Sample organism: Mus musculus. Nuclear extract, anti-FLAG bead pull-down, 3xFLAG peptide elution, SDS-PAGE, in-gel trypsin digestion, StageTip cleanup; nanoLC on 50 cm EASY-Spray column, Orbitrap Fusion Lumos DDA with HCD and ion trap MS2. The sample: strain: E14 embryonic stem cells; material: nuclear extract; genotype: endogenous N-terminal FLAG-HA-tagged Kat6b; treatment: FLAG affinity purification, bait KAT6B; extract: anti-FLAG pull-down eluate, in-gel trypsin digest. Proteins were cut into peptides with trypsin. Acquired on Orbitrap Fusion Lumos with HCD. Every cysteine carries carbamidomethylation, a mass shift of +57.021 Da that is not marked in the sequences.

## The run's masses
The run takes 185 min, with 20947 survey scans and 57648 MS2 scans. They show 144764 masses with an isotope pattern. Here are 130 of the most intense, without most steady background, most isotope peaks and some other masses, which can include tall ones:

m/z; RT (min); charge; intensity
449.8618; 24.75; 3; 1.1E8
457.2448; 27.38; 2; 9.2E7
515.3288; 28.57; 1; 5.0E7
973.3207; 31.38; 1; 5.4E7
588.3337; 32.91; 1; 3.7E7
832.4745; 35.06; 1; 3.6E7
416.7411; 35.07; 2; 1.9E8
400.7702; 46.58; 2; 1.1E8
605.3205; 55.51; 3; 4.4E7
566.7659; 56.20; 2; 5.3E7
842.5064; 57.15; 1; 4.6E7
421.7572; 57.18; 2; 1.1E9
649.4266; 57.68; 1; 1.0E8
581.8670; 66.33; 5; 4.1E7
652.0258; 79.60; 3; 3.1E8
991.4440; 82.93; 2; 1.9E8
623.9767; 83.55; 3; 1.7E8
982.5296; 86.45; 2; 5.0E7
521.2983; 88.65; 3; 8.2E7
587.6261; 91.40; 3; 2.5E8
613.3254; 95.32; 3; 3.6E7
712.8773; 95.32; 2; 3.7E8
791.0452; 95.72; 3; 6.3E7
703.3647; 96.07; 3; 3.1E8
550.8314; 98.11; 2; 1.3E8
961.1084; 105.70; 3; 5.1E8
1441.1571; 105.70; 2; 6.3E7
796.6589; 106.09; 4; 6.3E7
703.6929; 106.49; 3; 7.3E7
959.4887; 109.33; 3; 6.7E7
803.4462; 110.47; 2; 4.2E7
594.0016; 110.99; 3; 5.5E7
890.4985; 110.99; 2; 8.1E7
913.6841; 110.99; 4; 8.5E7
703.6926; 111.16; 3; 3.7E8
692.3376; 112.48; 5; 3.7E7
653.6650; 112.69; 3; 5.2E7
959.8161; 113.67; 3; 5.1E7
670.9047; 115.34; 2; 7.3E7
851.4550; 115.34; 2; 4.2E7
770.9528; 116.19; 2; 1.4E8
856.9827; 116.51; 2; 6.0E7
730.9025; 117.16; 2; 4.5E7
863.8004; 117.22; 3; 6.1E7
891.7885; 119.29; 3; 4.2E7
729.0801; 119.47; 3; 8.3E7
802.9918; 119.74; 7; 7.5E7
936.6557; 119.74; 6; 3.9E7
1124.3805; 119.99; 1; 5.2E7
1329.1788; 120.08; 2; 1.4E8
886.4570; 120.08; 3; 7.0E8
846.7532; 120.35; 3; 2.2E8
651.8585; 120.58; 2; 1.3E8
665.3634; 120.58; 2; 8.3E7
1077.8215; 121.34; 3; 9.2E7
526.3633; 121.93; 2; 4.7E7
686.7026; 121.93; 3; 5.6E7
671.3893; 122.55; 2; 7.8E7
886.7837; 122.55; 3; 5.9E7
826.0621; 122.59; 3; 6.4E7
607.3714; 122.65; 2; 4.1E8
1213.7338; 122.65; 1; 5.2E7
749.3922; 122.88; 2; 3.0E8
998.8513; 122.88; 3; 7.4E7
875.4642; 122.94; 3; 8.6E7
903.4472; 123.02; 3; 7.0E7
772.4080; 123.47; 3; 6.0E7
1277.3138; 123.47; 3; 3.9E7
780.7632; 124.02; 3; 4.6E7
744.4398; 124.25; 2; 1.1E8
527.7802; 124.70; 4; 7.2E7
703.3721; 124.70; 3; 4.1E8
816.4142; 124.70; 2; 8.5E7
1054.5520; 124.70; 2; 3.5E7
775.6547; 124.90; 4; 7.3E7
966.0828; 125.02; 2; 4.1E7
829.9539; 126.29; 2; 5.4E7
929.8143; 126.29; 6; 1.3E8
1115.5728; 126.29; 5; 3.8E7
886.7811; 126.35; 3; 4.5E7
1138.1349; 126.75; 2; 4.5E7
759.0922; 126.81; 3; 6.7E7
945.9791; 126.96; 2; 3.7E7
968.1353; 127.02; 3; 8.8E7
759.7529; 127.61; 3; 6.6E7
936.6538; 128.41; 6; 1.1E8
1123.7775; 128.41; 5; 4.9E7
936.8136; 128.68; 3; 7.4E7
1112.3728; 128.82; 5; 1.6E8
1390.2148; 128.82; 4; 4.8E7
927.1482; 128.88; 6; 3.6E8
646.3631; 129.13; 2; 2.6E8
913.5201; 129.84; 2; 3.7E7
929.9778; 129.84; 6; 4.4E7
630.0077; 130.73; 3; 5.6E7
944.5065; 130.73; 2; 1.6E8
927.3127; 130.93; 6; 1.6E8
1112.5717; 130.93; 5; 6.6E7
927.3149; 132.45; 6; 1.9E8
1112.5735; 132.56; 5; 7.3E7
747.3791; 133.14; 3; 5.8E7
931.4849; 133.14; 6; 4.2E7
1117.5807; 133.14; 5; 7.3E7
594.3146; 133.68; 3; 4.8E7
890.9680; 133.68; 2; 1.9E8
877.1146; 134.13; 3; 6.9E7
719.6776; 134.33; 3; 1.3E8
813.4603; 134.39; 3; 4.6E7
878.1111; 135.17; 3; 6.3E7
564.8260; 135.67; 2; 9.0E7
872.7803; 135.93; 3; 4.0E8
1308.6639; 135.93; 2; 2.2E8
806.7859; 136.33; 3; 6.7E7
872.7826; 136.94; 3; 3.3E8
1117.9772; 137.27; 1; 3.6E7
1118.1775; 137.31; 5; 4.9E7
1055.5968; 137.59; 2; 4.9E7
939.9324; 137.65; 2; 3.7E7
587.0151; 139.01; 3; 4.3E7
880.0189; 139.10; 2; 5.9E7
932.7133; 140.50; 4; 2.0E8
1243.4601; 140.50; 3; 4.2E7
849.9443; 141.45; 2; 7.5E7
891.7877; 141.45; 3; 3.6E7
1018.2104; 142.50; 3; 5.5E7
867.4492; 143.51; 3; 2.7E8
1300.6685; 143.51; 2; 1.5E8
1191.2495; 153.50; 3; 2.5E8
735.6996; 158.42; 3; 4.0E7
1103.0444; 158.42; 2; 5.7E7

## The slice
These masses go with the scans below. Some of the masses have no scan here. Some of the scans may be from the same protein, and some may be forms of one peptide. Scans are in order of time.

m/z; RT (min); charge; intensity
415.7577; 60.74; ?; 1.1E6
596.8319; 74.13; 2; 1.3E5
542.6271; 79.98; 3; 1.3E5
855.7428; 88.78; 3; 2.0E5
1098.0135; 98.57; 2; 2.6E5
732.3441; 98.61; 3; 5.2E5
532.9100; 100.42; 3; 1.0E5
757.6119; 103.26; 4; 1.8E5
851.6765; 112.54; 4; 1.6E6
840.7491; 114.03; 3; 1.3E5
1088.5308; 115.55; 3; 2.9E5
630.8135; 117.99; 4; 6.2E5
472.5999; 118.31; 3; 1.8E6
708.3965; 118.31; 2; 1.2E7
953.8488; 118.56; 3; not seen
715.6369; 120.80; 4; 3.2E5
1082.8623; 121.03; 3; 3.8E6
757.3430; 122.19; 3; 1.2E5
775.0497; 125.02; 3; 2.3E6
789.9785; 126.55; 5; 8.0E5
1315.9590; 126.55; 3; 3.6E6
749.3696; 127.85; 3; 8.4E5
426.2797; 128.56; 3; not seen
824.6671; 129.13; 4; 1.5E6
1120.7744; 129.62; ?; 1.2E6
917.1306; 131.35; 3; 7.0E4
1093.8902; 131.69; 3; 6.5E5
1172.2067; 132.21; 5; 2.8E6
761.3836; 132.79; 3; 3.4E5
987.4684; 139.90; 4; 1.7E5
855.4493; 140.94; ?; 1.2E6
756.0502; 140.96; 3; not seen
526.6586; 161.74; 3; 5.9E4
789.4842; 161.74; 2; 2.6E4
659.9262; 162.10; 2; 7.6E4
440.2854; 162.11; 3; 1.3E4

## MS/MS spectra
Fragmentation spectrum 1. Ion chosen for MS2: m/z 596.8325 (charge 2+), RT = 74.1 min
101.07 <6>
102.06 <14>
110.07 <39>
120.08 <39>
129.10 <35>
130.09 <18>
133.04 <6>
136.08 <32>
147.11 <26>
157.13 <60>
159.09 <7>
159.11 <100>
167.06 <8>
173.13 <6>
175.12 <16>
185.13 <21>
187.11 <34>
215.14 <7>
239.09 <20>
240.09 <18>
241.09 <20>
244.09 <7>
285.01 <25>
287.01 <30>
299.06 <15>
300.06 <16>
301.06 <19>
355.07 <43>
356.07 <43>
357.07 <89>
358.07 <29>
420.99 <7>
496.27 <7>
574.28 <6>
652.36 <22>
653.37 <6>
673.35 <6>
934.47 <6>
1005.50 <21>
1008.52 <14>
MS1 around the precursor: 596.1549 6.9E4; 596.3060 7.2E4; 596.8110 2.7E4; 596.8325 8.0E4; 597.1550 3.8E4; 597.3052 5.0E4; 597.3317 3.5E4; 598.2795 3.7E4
ID: AIENLGVSYVK [fairly confident]
From: DNA primase large subunit (Prim2, P33610)
Marked peaks: 102.06 -> imm(E); 129.10 -> y1-H2O; 130.09 -> y1-NH3; 136.08 -> imm(Y); 147.11 -> y1; 157.13 -> a2; 185.13 -> b2; 496.27 -> y4; 652.36 -> y6; 1008.52 -> y9

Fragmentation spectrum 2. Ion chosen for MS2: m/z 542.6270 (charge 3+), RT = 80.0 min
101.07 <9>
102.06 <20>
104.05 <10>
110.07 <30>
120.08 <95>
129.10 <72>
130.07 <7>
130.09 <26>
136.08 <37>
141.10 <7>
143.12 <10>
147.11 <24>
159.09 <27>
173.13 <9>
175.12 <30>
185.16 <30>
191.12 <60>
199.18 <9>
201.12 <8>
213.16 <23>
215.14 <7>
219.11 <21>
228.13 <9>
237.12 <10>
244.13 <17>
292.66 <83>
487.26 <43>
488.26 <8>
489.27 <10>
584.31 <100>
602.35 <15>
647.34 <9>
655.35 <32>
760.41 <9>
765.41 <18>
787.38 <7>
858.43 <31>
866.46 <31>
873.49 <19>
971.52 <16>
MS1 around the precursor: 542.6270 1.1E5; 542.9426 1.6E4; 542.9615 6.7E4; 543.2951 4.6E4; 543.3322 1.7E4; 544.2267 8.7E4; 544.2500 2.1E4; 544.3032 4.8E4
ID: LKLDMGEALAPPSQR [fairly confident]
From: Proline-, glutamic acid- and leucine-rich protein 1 (Pelp1, Q9DBD5)
Marked peaks: 101.07 -> imm(Q); 102.06 -> imm(E); 104.05 -> imm(M); 175.12 -> y1; 244.13 -> y4++; 292.66 -> y5++; 487.26 -> y4; 584.31 -> y5; 655.35 -> y6; 858.43 -> b8; 971.52 -> b9
Probable second peptide in the scan: AFTYINLDK, charge 2, m/z 542.79; its peaks: 147.11 -> y1; 219.11 -> b2; 489.27 -> y4; 602.35 -> y5; 765.41 -> y6; 866.46 -> y7

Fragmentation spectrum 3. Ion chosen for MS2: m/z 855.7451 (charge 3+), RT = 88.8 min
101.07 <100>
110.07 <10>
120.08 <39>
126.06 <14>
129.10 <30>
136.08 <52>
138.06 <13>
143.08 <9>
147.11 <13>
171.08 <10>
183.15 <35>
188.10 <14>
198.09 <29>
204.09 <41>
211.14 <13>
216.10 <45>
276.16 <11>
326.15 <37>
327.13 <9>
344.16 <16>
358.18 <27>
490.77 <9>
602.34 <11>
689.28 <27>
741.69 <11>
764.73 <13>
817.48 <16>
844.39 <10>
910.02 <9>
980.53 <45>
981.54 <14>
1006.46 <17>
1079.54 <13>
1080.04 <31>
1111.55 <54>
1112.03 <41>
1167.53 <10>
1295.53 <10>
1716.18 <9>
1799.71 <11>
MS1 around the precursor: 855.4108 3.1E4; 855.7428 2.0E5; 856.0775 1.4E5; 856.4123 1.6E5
ID: NTQPIM[Oxidation]DTDGSYFVYSKLNVQ[Deamidated]K [fairly confident] or NTQPIM[Oxidation]DTDGSYFVYSKLN[Deamidated]VQK [doubtful]
The peaks do not settle the modification site.
From: Ig gamma-1 chain C region secreted form (Ighg1, P01868) (or a close relative)
Marked peaks under the best match: 101.07 -> imm(Q); 120.08 -> imm(F); 129.10 -> y1-H2O; 136.08 -> imm(Y); 147.11 -> y1; 183.15 -> internal-PI-CO; 188.10 -> a2; 198.09 -> b2-H2O; 211.14 -> internal-PI; 216.10 -> b2; 276.16 -> y2; 326.15 -> b3-H2O; 327.13 -> b3-NH3; 344.16 -> b3; 358.18 -> internal-PIM[Oxidation]; 490.77 -> y8++; 602.34 -> y5; 689.28 -> internal-PIM[Oxidation]DTD; 817.48 -> y7; 980.53 -> y8; 1006.46 -> y17++; 1079.54 -> y19-CH4SO++; 1080.04 -> y19-CH4SO++ isotope; 1111.55 -> y19++

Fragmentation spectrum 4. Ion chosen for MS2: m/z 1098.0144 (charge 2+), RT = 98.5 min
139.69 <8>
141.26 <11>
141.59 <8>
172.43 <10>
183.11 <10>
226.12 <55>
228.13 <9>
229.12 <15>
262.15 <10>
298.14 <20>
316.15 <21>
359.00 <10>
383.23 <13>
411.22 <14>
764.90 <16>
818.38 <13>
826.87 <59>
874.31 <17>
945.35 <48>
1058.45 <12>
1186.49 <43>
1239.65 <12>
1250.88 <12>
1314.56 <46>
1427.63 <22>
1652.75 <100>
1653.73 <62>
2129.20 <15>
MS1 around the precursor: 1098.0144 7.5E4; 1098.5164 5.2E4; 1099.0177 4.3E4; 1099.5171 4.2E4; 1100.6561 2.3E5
ID: LDSLNPQLQQLACECYSR [confident]
From: Proline-, glutamic acid- and leucine-rich protein 1 (Pelp1, Q9DBD5)
Marked peaks: 226.12 -> internal-PQ; 228.13 -> internal-LN; 229.12 -> b2; 262.15 -> y2; 298.14 -> b3-H2O; 316.15 -> b3; 411.22 -> b4-H2O; 826.87 -> y13++; 874.31 -> y6; 945.35 -> y7; 1058.45 -> y8; 1186.49 -> y9; 1314.56 -> y10; 1427.63 -> y11; 1652.75 -> y13

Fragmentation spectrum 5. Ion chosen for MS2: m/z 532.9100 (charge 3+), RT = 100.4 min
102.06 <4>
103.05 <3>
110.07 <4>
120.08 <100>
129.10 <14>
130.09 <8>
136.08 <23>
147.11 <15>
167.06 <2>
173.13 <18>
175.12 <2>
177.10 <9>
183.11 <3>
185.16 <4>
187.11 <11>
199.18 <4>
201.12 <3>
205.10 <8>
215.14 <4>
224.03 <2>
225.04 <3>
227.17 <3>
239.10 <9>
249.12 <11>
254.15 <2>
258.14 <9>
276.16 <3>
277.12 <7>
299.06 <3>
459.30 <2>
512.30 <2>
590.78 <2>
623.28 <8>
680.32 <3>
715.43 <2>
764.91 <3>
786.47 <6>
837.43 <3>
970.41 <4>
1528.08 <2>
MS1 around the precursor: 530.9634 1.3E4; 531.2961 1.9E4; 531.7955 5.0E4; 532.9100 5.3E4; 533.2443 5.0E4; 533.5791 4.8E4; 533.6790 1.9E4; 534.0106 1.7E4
ID: unidentified

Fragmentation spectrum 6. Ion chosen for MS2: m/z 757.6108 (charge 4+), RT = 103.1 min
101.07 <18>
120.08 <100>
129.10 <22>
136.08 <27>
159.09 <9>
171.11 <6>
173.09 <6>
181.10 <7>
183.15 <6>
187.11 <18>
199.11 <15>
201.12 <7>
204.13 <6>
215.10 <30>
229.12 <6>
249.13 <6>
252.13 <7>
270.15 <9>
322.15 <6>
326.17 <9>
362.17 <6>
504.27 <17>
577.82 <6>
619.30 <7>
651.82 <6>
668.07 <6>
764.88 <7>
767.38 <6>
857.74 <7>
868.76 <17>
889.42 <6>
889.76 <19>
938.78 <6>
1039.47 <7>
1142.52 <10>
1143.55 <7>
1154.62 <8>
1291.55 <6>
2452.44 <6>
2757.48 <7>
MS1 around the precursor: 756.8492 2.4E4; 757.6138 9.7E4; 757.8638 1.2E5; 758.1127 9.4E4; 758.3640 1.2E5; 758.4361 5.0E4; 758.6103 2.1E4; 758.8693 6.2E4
ID: VDFPTAIGVVLERDDGSTM[Oxidation]M[Oxidation]EIDGDKGK [tentative]
From: Actin-like protein 6A (Actl6a, Q9Z2N8), if the peptide is right
Marked peaks: 120.08 -> imm(F); 129.10 -> y1-H2O; 171.11 -> internal-IG; 173.09 -> internal-TA; 181.10 -> internal-PT-H2O; 187.11 -> a2; 199.11 -> internal-PT; 201.12 -> internal-ID-CO; 204.13 -> y2; 215.10 -> b2; 229.12 -> internal-ID; 252.13 -> internal-PTA-H2O; 270.15 -> internal-PTA; 362.17 -> b3; 504.27 -> y5; 619.30 -> y6; 889.42 -> y25+++; 1142.52 -> y21++

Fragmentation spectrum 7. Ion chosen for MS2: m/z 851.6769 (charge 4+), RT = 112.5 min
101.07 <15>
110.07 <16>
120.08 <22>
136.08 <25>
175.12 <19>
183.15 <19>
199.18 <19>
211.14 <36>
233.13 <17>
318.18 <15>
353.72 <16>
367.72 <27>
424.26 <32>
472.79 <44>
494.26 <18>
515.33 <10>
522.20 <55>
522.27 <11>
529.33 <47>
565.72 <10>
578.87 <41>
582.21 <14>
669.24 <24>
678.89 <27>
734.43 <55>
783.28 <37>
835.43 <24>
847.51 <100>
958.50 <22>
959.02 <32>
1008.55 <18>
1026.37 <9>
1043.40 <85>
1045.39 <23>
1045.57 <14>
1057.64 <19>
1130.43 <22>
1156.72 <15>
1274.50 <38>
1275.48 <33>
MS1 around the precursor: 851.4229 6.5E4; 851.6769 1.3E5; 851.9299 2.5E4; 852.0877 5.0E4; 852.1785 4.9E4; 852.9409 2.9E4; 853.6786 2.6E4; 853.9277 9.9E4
ID: RLHDLVLPLVMSVQ[Deamidated]QGEVLGSSPYNSSCCR as its M+1 isotope [doubtful] or RLHDLVLPLVMSVQQ[Deamidated]GEVLGSSPYNSSCCR as its M+1 isotope [doubtful] or RLHDLVLPLVMSVQQGEVLGSSPYNSSCCR as its M+2 isotope [doubtful]
A deamidated peptide is hard to tell from a heavier isotope of the unmodified one.
From: Proline-, glutamic acid- and leucine-rich protein 1 (Pelp1, Q9DBD5)
Marked peaks under the best match: 101.07 -> imm(Q); 110.07 -> imm(H); 136.08 -> imm(Y); 175.12 -> y1; 183.15 -> internal-LP-CO; 211.14 -> internal-LP; 318.18 -> b5++; 367.72 -> b6++; 424.26 -> b7++; 472.79 -> b8++; 522.20 -> y8++; 522.27 -> b4; 529.33 -> b9++; 565.72 -> y9++; 578.87 -> b10++; 582.21 -> y4; 669.24 -> y5; 678.89 -> b12-H2O++; 734.43 -> b6; 783.28 -> y6; 847.51 -> b7; 959.02 -> b17++; 1008.55 -> b18++; 1026.37 -> y8-NH3; 1043.40 -> y8; 1057.64 -> b9; 1130.43 -> y9; 1156.72 -> b10; 1274.50 -> y11

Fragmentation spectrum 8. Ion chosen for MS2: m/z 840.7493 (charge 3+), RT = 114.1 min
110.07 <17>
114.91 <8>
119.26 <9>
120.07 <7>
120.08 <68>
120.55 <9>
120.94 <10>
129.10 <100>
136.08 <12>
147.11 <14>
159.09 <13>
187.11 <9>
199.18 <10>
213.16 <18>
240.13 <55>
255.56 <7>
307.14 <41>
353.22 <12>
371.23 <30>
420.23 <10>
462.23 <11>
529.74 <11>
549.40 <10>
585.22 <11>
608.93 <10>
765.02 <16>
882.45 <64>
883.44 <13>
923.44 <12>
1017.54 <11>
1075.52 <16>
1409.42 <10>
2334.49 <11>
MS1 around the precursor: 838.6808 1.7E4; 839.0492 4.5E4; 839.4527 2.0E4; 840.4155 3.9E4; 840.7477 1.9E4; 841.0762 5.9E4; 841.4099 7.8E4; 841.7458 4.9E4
ID: EKLTELM[Oxidation]FEHYSIPAFFLCK as its M+1 isotope [fairly confident]
From: Actin-like protein 6A (Actl6a, Q9Z2N8)
Marked peaks: 110.07 -> imm(H); 120.08 -> imm(F); 129.10 -> y1-H2O; 136.08 -> imm(Y); 147.11 -> y1; 240.13 -> b2-H2O; 307.14 -> y2; 353.22 -> b3-H2O; 371.23 -> b3; 420.23 -> y3; 882.45 -> y7

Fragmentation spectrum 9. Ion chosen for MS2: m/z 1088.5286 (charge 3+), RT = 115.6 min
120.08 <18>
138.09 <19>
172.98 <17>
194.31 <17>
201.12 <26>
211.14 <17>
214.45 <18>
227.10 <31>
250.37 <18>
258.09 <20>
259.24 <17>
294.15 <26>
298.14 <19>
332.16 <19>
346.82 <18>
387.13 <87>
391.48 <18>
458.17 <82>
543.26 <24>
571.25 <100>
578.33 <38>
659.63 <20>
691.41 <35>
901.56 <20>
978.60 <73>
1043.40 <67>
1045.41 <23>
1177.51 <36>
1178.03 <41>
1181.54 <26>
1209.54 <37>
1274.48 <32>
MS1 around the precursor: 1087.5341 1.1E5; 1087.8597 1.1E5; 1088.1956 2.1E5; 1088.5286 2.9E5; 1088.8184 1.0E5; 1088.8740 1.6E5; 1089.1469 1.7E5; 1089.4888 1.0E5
ID: LHDLVLPLVM[Oxidation]SVQQGEVLGSSPYNSSCCR as its M+2 isotope [tentative]
From: Proline-, glutamic acid- and leucine-rich protein 1 (Pelp1, Q9DBD5), if the peptide is right
Marked peaks: 578.33 -> b5; 691.41 -> b6; 901.56 -> b8; 1043.40 -> y8; 1274.48 -> y11

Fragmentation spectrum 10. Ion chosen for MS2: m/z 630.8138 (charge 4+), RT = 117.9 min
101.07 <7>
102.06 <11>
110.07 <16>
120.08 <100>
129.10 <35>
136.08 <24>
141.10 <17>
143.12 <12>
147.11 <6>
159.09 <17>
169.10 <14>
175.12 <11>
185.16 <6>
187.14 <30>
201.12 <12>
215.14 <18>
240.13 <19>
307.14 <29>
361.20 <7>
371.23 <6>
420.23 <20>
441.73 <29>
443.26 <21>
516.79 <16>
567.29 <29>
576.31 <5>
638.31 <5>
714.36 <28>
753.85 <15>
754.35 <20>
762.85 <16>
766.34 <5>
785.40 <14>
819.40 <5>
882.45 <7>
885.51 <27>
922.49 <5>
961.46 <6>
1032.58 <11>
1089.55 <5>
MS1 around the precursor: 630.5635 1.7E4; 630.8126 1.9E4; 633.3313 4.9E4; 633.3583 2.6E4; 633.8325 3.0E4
ID: EKLTELM[Oxidation]FEHYSIPAFFLCK as its M+1 isotope [fairly confident]
From: Actin-like protein 6A (Actl6a, Q9Z2N8)
Marked peaks: 102.06 -> a1; 110.07 -> imm(H); 120.08 -> imm(F); 129.10 -> y1-H2O; 136.08 -> imm(Y); 141.10 -> internal-PA-CO; 147.11 -> y1; 169.10 -> internal-PA; 187.14 -> internal-LT-CO; 201.12 -> internal-SI; 215.14 -> internal-LT; 240.13 -> b2-H2O; 307.14 -> y2; 371.23 -> b3; 420.23 -> y3; 441.73 -> y7++; 567.29 -> y4; 714.36 -> y5; 753.85 -> b12-H2O++; 754.35 -> b12-NH3++; 762.85 -> b12++; 785.40 -> y6; 819.40 -> b13++; 882.45 -> y7

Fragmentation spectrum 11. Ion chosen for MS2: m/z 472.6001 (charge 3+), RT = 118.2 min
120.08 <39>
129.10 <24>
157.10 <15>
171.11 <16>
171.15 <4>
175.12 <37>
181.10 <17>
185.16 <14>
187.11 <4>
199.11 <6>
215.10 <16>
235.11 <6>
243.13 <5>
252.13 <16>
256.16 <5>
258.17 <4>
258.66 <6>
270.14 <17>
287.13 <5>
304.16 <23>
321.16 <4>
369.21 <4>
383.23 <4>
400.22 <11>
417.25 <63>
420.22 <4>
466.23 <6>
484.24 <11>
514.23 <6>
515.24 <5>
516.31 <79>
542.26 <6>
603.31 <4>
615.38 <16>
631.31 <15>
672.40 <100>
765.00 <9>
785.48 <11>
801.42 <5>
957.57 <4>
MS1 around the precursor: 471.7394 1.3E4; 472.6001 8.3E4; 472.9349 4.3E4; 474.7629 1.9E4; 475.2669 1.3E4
ID: VDFPTAIGVVLER [confident]
From: Actin-like protein 6A (Actl6a, Q9Z2N8)
Marked peaks: 120.08 -> imm(F); 129.10 -> internal-GV-CO; 157.10 -> internal-GV; 171.11 -> internal-IG; 175.12 -> y1; 181.10 -> internal-PT-H2O; 187.11 -> a2; 199.11 -> internal-PT; 215.10 -> b2; 243.13 -> internal-LE; 252.13 -> internal-PTA-H2O; 256.16 -> internal-GVV; 258.66 -> y4++; 270.14 -> internal-PTA; 287.13 -> y2-NH3; 304.16 -> y2; 383.23 -> internal-PTAI; 400.22 -> y3-NH3; 417.25 -> y3; 516.31 -> y4; 542.26 -> b5-H2O; 603.31 -> a6; 615.38 -> y5; 631.31 -> b6; 672.40 -> y6; 785.48 -> y7; 801.42 -> b8; 957.57 -> y9

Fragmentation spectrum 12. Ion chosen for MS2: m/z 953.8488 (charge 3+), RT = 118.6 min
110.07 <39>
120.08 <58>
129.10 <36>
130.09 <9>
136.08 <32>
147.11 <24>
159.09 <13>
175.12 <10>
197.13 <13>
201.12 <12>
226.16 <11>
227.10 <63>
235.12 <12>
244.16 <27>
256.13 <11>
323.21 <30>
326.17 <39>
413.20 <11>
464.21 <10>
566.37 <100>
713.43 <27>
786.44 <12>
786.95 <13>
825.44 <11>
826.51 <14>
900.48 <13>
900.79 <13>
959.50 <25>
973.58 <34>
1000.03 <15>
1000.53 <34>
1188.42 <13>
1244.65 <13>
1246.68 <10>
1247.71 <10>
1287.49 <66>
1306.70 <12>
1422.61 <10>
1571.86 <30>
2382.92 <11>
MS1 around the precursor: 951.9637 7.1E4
ID: TASPVAPVHPPIQWAPHLPGLMCLLR as its M+1 isotope [tentative]
From: Proline-, glutamic acid- and leucine-rich protein 1 (Pelp1, Q9DBD5), if the peptide is right
Marked peaks: 110.07 -> imm(H); 159.09 -> imm(W); 175.12 -> y1; 825.44 -> b16++; 959.50 -> y8; 1000.03 -> y17++; 1000.53 -> y17++ isotope; 1306.70 -> y11

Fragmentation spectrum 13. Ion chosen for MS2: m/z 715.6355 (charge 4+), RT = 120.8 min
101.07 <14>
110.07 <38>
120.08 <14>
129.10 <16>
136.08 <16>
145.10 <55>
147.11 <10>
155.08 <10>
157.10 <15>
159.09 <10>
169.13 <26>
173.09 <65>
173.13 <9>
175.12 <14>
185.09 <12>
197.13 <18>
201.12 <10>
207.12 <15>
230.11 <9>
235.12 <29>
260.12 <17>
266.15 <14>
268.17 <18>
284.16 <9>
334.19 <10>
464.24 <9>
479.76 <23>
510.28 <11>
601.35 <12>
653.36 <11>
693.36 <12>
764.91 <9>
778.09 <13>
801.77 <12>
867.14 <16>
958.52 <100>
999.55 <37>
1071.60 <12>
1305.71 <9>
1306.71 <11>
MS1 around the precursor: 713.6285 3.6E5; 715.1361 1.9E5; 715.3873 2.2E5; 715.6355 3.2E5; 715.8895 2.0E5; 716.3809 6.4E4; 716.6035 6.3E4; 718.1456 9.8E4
ID: TASPVAPVHPPIQWAPHLPGLMCLLR as its M+1 isotope [tentative]
From: Proline-, glutamic acid- and leucine-rich protein 1 (Pelp1, Q9DBD5), if the peptide is right
Marked peaks: 101.07 -> imm(Q); 110.07 -> imm(H); 145.10 -> a2; 155.08 -> b2-H2O; 159.09 -> imm(W); 173.09 -> b2; 175.12 -> y1; 260.12 -> b3; 266.15 -> internal-SPV-H2O; 268.17 -> internal-PVA; 284.16 -> internal-SPV; 334.19 -> internal-PVH; 601.35 -> internal-PVAPVH; 778.09 -> y20+++; 801.77 -> y21+++; 867.14 -> y23+++; 1306.71 -> y11

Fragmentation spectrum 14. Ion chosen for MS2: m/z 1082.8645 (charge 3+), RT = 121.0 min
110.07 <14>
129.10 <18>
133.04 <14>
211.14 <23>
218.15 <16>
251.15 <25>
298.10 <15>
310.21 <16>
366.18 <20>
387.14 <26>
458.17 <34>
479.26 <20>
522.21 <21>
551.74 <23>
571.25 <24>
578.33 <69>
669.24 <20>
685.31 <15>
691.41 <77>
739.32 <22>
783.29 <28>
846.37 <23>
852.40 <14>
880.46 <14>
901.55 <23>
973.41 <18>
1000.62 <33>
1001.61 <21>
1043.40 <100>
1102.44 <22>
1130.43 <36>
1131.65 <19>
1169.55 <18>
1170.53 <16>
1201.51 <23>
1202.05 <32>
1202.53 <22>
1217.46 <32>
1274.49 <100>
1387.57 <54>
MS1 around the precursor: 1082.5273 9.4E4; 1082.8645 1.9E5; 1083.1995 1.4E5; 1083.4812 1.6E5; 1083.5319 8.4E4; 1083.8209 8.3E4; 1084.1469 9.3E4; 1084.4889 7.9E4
ID: LHDLVLPLVMSVQQGEVLGSSPYNSSCCR as its M+1 isotope [confident]
From: Proline-, glutamic acid- and leucine-rich protein 1 (Pelp1, Q9DBD5)
Marked peaks: 110.07 -> imm(H); 133.04 -> imm(C(cam)); 211.14 -> internal-LP; 251.15 -> b2; 310.21 -> internal-VLP; 366.18 -> b3; 479.26 -> b4; 522.21 -> y8++; 578.33 -> b5; 669.24 -> y5; 691.41 -> b6; 783.29 -> y6; 880.46 -> b16++; 901.55 -> b8; 1000.62 -> b9; 1043.40 -> y8; 1130.43 -> y9; 1131.65 -> b10; 1217.46 -> y10; 1274.49 -> y11; 1387.57 -> y12

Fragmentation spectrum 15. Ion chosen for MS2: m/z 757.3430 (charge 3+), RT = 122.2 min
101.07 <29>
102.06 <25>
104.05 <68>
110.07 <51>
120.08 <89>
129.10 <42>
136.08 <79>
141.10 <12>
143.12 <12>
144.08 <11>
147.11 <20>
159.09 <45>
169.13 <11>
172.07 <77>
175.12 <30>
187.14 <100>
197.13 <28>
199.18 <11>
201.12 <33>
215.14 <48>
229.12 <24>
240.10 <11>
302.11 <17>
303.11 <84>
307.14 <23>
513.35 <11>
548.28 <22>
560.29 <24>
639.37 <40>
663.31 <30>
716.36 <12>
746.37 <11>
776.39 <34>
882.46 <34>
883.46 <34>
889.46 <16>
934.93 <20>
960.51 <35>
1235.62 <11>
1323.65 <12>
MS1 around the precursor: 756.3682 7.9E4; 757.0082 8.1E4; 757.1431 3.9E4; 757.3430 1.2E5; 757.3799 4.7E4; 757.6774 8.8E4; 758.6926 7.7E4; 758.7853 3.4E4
ID: NGMVEDWDSFQAILDHTYK as its M+1 isotope [tentative] or NGMVEDWDSFQ[Deamidated]AILDHTYK [doubtful]
A deamidated peptide is hard to tell from a heavier isotope of the unmodified one.
From: Actin-like protein 6A (Actl6a, Q9Z2N8)
Marked peaks under the best match: 101.07 -> imm(Q); 102.06 -> imm(E); 104.05 -> imm(M); 110.07 -> imm(H); 120.08 -> imm(F); 129.10 -> y1-H2O; 136.08 -> imm(Y); 144.08 -> a2; 147.11 -> y1; 159.09 -> imm(W); 172.07 -> b2; 201.12 -> internal-VE-CO; 229.12 -> internal-VE; 302.11 -> internal-DW; 303.11 -> b3; 548.28 -> y4; 663.31 -> y5; 776.39 -> y6; 889.46 -> y7; 960.51 -> y8; 1235.62 -> y10

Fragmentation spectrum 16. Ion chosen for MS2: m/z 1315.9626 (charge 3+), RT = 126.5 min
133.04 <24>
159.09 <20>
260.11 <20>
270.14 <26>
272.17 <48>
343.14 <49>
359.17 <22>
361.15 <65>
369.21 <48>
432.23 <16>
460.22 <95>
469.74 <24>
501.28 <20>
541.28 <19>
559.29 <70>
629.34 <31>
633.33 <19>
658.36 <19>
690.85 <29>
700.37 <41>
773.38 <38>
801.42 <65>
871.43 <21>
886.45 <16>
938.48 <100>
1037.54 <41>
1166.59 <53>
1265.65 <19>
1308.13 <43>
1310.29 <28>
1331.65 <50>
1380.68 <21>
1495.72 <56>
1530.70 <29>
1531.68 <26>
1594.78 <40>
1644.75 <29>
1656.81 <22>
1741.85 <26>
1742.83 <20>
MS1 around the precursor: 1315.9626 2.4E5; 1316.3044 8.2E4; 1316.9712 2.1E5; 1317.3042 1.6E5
ID: VTCVVVDISKDDPEVQFSWFVDDVEVHTAQTQPR [confident]
From: Ig gamma-1 chain C region secreted form (Ighg1, P01868)
Marked peaks: 133.04 -> imm(C(cam)); 159.09 -> imm(W); 260.11 -> internal-CV; 272.17 -> y2; 343.14 -> b3-H2O; 359.17 -> internal-CVV; 361.15 -> b3; 432.23 -> a4; 460.22 -> b4; 469.74 -> y8++; 501.28 -> y4; 541.28 -> b5-H2O; 559.29 -> b5; 629.34 -> y5; 633.33 -> y11++; 658.36 -> b6; 690.85 -> y12++; 700.37 -> y6; 773.38 -> b7; 801.42 -> y7; 871.43 -> y15++; 938.48 -> y8; 1037.54 -> y9; 1166.59 -> y10; 1265.65 -> y11; 1308.13 -> y22++; 1310.29 -> parent-NH3+++; 1331.65 -> b12; 1380.68 -> y12; 1495.72 -> y13; 1530.70 -> y26++; 1594.78 -> y14; 1656.81 -> b15; 1741.85 -> y15

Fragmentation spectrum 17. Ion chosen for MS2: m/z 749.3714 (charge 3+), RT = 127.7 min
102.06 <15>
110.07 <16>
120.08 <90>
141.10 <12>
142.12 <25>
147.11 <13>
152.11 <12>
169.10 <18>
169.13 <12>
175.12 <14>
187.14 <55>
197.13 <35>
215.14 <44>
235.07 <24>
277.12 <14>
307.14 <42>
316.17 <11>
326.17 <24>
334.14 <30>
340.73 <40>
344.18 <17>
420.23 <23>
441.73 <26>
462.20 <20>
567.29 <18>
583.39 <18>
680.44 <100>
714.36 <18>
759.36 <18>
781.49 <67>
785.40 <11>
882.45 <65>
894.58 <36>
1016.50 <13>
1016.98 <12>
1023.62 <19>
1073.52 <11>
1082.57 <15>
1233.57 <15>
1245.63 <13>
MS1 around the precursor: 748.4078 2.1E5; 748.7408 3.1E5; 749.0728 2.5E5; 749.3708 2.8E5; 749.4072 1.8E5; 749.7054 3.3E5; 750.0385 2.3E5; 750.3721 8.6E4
ID: LTELMFEHYSIPAFFLCK [confident]
From: Actin-like protein 6A (Actl6a, Q9Z2N8)
Marked peaks: 102.06 -> imm(E); 110.07 -> imm(H); 120.08 -> imm(F); 141.10 -> internal-PA-CO; 147.11 -> y1; 169.10 -> internal-PA; 187.14 -> a2; 197.13 -> b2-H2O; 215.14 -> b2; 277.12 -> internal-FE; 307.14 -> y2; 316.17 -> internal-PAF; 326.17 -> b3-H2O; 344.18 -> b3; 420.23 -> y3; 441.73 -> y7++; 567.29 -> y4; 714.36 -> y5; 785.40 -> y6; 882.45 -> y7; 1082.57 -> y9; 1233.57 -> b10-H2O; 1245.63 -> y10
Probable second peptide in the scan: M[Oxidation]SVQPTVSLGGFEITPPVVLR, charge 3, m/z 748.41; its peaks: 175.12 -> y1; 235.07 -> b2; 334.14 -> b3; 462.20 -> b4; 583.39 -> y5; 680.44 -> y6; 759.36 -> b7; 781.49 -> y7; 894.58 -> y8; 1016.50 -> b10; 1023.62 -> y9; 1073.52 -> b11

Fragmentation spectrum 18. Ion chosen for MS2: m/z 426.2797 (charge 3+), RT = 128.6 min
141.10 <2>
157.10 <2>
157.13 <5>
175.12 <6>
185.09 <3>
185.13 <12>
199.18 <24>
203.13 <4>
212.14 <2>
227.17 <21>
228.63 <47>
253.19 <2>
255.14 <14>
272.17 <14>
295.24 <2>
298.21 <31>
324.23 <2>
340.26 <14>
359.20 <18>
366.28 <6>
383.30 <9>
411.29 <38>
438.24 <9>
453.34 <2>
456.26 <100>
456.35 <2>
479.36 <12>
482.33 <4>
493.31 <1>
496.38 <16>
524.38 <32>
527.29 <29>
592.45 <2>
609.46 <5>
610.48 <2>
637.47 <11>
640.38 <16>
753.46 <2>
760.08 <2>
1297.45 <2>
ID: LLLALLLAPSPR [fairly confident]
From: Proline-, glutamic acid- and leucine-rich protein 1 (Pelp1, Q9DBD5)
Marked peaks: 157.10 -> internal-PS-CO; 157.13 -> internal-LA-CO; 175.12 -> y1; 185.09 -> internal-PS; 185.13 -> internal-LA; 199.18 -> a2; 227.17 -> b2; 228.63 -> y4++; 255.14 -> y2-NH3; 272.17 -> y2; 298.21 -> internal-LLA; 340.26 -> b3; 359.20 -> y3; 383.30 -> a4; 411.29 -> b4; 438.24 -> y4-H2O; 456.26 -> y4; 496.38 -> a5; 524.38 -> b5; 527.29 -> y5; 637.47 -> b6; 640.38 -> y6; 753.46 -> y7

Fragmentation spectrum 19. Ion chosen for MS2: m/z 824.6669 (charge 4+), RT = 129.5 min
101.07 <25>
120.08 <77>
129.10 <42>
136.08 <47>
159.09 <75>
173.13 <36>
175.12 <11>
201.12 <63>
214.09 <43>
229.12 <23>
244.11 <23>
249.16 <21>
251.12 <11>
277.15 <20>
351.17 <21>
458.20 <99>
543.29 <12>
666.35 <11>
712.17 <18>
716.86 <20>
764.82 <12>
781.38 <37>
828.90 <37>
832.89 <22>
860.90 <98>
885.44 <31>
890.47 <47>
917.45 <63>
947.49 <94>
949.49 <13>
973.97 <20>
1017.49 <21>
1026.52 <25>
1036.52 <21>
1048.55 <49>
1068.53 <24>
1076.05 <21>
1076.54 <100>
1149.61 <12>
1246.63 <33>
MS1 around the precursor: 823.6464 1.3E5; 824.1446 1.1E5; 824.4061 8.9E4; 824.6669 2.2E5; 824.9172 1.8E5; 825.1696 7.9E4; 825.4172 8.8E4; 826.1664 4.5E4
ID: DISTNHLPGLLTSLLGLRPECEQSALEGM[Oxidation]K [fairly confident]
From: Proline-, glutamic acid- and leucine-rich protein 1 (Pelp1, Q9DBD5)
Marked peaks: 101.07 -> imm(Q); 129.10 -> y1-H2O; 201.12 -> a2; 229.12 -> b2; 351.17 -> y3; 666.35 -> b13-H2O++; 781.38 -> b7; 828.90 -> y15-CH4SO++; 860.90 -> y15++; 885.44 -> y16-CH4SO++; 917.45 -> y16++; 973.97 -> y17++; 1017.49 -> y18++; 1048.55 -> b10

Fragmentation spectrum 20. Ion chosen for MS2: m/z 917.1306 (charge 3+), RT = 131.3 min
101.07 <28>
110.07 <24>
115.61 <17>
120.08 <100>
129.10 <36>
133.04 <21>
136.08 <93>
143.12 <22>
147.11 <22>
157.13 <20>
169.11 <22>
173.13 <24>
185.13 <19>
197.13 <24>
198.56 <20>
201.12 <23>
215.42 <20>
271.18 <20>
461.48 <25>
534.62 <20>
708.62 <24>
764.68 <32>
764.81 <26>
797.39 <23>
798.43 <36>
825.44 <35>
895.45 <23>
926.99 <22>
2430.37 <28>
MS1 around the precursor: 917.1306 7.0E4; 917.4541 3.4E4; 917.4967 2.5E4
ID: no peptide assigned

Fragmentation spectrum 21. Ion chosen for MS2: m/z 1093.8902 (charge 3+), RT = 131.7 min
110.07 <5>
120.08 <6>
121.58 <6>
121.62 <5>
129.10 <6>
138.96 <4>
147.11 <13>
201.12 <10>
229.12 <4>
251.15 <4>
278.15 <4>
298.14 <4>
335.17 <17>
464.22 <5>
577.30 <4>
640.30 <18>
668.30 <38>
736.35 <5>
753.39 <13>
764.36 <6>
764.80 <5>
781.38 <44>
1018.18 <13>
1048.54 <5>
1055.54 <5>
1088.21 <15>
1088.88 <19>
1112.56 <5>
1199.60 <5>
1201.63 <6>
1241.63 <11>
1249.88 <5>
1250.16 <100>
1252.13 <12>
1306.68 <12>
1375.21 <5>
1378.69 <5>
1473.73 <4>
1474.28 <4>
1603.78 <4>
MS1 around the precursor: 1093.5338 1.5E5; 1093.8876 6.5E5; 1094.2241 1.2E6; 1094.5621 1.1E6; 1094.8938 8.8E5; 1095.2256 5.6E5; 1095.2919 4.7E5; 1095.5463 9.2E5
Against scan 19, the neutral mass is about 15.99 Da lighter. Recurring here: scan 19's b2, b7 and b10. Moved by the same mass: scan 19's y3 to 335.17.
ID: DISTNHLPGLLTSLLGLRPECEQSALEGMK [fairly confident]
From: Proline-, glutamic acid- and leucine-rich protein 1 (Pelp1, Q9DBD5)
Marked peaks: 110.07 -> imm(H); 129.10 -> y1-H2O; 147.11 -> y1; 201.12 -> a2; 229.12 -> b2; 251.15 -> internal-HL; 278.15 -> y2; 298.14 -> b3-H2O; 335.17 -> y3; 464.22 -> y4; 577.30 -> y5; 640.30 -> a6; 668.30 -> b6; 753.39 -> a7; 764.36 -> b7-NH3; 781.38 -> b7; 1048.54 -> b10; 1088.21 -> parent-NH3+++; 1201.63 -> y22++; 1241.63 -> y23-NH3++; 1250.16 -> y23++; 1306.68 -> y24++; 1375.21 -> y25++

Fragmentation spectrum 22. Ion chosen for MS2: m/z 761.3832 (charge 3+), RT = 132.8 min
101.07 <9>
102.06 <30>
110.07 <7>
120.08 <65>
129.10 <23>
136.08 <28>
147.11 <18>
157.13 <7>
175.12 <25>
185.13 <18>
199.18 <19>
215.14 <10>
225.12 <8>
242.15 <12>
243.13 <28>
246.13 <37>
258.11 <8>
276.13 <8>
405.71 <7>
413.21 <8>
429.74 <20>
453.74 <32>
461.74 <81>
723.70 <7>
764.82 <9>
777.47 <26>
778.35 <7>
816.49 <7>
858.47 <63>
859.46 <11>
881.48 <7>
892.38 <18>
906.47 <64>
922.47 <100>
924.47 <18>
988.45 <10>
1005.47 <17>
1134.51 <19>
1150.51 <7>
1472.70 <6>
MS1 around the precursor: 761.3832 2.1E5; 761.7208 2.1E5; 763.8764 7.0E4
ID: ELFQEMNIELIPPYM[Oxidation]IASK [fairly confident]
From: Actin-like protein 6A (Actl6a, Q9Z2N8)
Marked peaks: 101.07 -> imm(Q); 102.06 -> a1; 120.08 -> imm(F); 129.10 -> y1-H2O; 136.08 -> imm(Y); 147.11 -> y1; 157.13 -> internal-IA-CO; 185.13 -> internal-IA; 215.14 -> a2; 225.12 -> b2-H2O; 243.13 -> b2; 258.11 -> internal-QE; 276.13 -> internal-FQ; 413.21 -> y7++; 429.74 -> y8-CH4SO++; 461.74 -> y8++; 778.35 -> b6; 858.47 -> y8-CH4SO; 892.38 -> b7; 922.47 -> y8; 988.45 -> b8-NH3; 1005.47 -> b8; 1134.51 -> b9

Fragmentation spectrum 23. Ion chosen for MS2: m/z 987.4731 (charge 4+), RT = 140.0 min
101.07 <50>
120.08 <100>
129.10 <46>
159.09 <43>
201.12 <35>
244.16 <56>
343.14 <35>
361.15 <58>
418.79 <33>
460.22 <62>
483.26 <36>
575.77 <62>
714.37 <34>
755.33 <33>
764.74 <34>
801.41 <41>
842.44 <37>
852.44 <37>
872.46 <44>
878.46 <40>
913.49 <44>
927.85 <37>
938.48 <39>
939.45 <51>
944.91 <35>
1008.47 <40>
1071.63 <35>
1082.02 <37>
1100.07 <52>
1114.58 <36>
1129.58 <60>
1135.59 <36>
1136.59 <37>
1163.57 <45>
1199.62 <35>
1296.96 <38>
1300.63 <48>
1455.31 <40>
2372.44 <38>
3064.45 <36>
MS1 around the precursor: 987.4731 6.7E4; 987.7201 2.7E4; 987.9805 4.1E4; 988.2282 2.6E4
ID: not identified

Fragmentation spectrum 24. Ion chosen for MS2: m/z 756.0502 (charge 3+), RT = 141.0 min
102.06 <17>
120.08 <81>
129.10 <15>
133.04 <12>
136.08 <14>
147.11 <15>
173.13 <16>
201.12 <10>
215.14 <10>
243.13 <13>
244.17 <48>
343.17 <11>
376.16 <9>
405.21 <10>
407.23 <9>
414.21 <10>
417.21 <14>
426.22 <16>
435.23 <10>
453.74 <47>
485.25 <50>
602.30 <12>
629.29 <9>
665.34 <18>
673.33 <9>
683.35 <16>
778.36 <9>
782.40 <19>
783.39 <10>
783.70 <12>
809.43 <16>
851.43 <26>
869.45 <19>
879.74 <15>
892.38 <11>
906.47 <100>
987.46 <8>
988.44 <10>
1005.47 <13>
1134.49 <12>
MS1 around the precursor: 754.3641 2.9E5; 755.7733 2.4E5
Against scan 22, this peptide measures about 16.00 Da lighter. Recurring here: that scan's b2, b7, b8 and y1. Moved by the same mass, divided by the ion's charge: scan 22's y7++ to 405.21, y8 to 906.47, y8++ to 453.74.
ID: ELFQEMNIELIPPYMIASK [fairly confident]
From: Actin-like protein 6A (Actl6a, Q9Z2N8)
Marked peaks: 102.06 -> a1; 120.08 -> imm(F); 129.10 -> y1-H2O; 136.08 -> imm(Y); 147.11 -> y1; 201.12 -> y4-NH3++; 215.14 -> a2; 243.13 -> b2; 405.21 -> y7++; 453.74 -> y8++; 602.30 -> internal-PPYMI; 629.29 -> b5-H2O; 673.33 -> internal-PPYMIA; 809.43 -> y7; 892.38 -> b7; 906.47 -> y8; 987.46 -> b8-H2O; 988.44 -> b8-NH3; 1005.47 -> b8

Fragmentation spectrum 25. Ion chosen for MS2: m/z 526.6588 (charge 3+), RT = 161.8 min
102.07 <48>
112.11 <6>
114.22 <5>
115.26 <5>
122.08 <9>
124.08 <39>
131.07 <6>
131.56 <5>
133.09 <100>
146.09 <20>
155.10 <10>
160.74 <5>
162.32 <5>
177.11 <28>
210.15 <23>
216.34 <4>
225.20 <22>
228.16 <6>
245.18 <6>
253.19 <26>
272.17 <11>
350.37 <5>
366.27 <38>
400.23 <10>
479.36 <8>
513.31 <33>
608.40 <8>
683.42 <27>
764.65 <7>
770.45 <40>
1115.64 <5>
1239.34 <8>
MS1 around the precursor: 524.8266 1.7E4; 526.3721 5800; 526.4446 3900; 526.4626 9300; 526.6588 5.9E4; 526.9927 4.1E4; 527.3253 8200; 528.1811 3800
ID: [Delta:H(2)C(2)]-LLLLESISGLLQPR [fairly confident]
From: Proline-, glutamic acid- and leucine-rich protein 1 (Pelp1, Q9DBD5)
Marked peaks: 112.11 -> a1; 225.20 -> a2; 253.19 -> b2; 272.17 -> y2; 366.27 -> b3; 400.23 -> y3; 479.36 -> b4; 513.31 -> y4; 608.40 -> b5; 683.42 -> y6; 770.45 -> y7

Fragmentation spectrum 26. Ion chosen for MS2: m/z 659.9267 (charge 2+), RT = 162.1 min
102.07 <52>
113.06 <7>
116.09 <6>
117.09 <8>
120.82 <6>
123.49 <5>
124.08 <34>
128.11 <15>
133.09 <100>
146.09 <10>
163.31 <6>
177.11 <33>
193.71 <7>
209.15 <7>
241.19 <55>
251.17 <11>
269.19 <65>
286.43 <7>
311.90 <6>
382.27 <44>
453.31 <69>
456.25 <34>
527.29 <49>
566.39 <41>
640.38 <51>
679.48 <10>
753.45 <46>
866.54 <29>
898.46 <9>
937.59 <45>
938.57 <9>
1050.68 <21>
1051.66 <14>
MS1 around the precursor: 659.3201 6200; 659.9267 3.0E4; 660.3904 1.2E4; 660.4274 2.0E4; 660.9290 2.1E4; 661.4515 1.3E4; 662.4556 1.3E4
Against scan 18, this peptide measures about 42.02 Da heavier. The peaks in common include that scan's y4, y5, y6 and y7. Moved by the same mass: scan 18's b4 to 453.31, b5 to 566.39, b6 to 679.48.
ID: [Acetyl]-LLLALLLAPSPR [fairly confident]
From: Proline-, glutamic acid- and leucine-rich protein 1 (Pelp1, Q9DBD5)
Marked peaks: 128.11 -> a1; 241.19 -> a2; 251.17 -> b2-H2O; 269.19 -> b2; 382.27 -> b3; 453.31 -> b4; 456.25 -> y4; 527.29 -> y5; 566.39 -> b5; 640.38 -> y6; 679.48 -> b6; 753.45 -> y7; 866.54 -> y8; 937.59 -> y9; 1050.68 -> y10

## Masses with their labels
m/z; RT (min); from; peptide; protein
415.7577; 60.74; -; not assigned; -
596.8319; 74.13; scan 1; AIENLGVSYVK; Prim2
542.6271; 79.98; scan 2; LKLDMGEALAPPSQR; Pelp1
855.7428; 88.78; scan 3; NTQPIM[Oxidation]DTDGSYFVYSKLNVQ[Deamidated]K (site uncertain); Ighg1 (or a close relative)
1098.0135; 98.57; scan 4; LDSLNPQLQQLACECYSR; Pelp1
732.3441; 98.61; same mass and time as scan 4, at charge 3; LDSLNPQLQQLACECYSR; Pelp1
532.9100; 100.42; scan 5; not assigned; -
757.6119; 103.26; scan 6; VDFPTAIGVVLERDDGSTM[Oxidation]M[Oxidation]EIDGDKGK (uncertain); Actl6a, if the peptide is right
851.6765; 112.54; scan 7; RLHDLVLPLVMSVQ[Deamidated]QGEVLGSSPYNSSCCR as its M+1 isotope (uncertain); Pelp1
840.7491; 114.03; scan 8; EKLTELM[Oxidation]FEHYSIPAFFLCK as its M+1 isotope; Actl6a
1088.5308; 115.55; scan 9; LHDLVLPLVM[Oxidation]SVQQGEVLGSSPYNSSCCR as its M+2 isotope (uncertain); Pelp1, if the peptide is right
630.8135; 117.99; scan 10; EKLTELM[Oxidation]FEHYSIPAFFLCK as its M+1 isotope; Actl6a
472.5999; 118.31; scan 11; VDFPTAIGVVLER; Actl6a
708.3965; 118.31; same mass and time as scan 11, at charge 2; VDFPTAIGVVLER; Actl6a
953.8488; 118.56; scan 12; TASPVAPVHPPIQWAPHLPGLMCLLR as its M+1 isotope (uncertain); Pelp1, if the peptide is right
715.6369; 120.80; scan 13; TASPVAPVHPPIQWAPHLPGLMCLLR as its M+1 isotope (only a guess); Pelp1, if the peptide is right
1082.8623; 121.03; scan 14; LHDLVLPLVMSVQQGEVLGSSPYNSSCCR as its M+1 isotope; Pelp1
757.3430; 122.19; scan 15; NGMVEDWDSFQAILDHTYK as its M+1 isotope (uncertain); Actl6a
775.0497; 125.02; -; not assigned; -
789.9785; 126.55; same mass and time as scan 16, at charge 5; VTCVVVDISKDDPEVQFSWFVDDVEVHTAQTQPR; Ighg1
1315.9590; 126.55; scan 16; VTCVVVDISKDDPEVQFSWFVDDVEVHTAQTQPR; Ighg1
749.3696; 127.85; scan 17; LTELMFEHYSIPAFFLCK; Actl6a
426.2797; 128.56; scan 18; LLLALLLAPSPR; Pelp1
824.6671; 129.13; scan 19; DISTNHLPGLLTSLLGLRPECEQSALEGM[Oxidation]K; Pelp1
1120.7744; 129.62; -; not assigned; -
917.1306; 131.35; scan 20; not assigned; -
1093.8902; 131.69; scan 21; DISTNHLPGLLTSLLGLRPECEQSALEGMK; Pelp1
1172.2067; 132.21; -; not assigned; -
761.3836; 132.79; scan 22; ELFQEMNIELIPPYM[Oxidation]IASK; Actl6a
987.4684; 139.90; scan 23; not assigned; -
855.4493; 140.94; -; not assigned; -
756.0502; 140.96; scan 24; ELFQEMNIELIPPYMIASK; Actl6a
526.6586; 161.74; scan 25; [Delta:H(2)C(2)]-LLLLESISGLLQPR; Pelp1
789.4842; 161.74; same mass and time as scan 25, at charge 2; [Delta:H(2)C(2)]-LLLLESISGLLQPR; Pelp1
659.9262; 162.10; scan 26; [Acetyl]-LLLALLLAPSPR; Pelp1
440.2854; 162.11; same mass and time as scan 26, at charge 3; [Acetyl]-LLLALLLAPSPR; Pelp1

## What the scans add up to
- Scans 2, 4, 7, 14, 18, 19, 21, 25 and 26: 7 peptides of Proline-, glutamic acid- and leucine-rich protein 1 (Pelp1, Q9DBD5). These scans cover residues 35-48, 171-200, 225-242, 498-512, 548-577 and 583-594 of its 1123 residues. Scans 9, 12 and 13 may belong here too.
- Scans 3 and 16: 2 peptides of Ig gamma-1 chain C region secreted form (Ighg1, P01868). These scans cover residues 136-169 and 270-291 of its 324 residues. 1 of the peptides could also come from a close relative.
- Scans 8, 10, 11, 15, 17, 22 and 24: 5 peptides of Actin-like protein 6A (Actl6a, Q9Z2N8). These scans cover residues 35-47, 90-108, 134-153 and 208-226 of its 429 residues. Scan 6 may belong here too.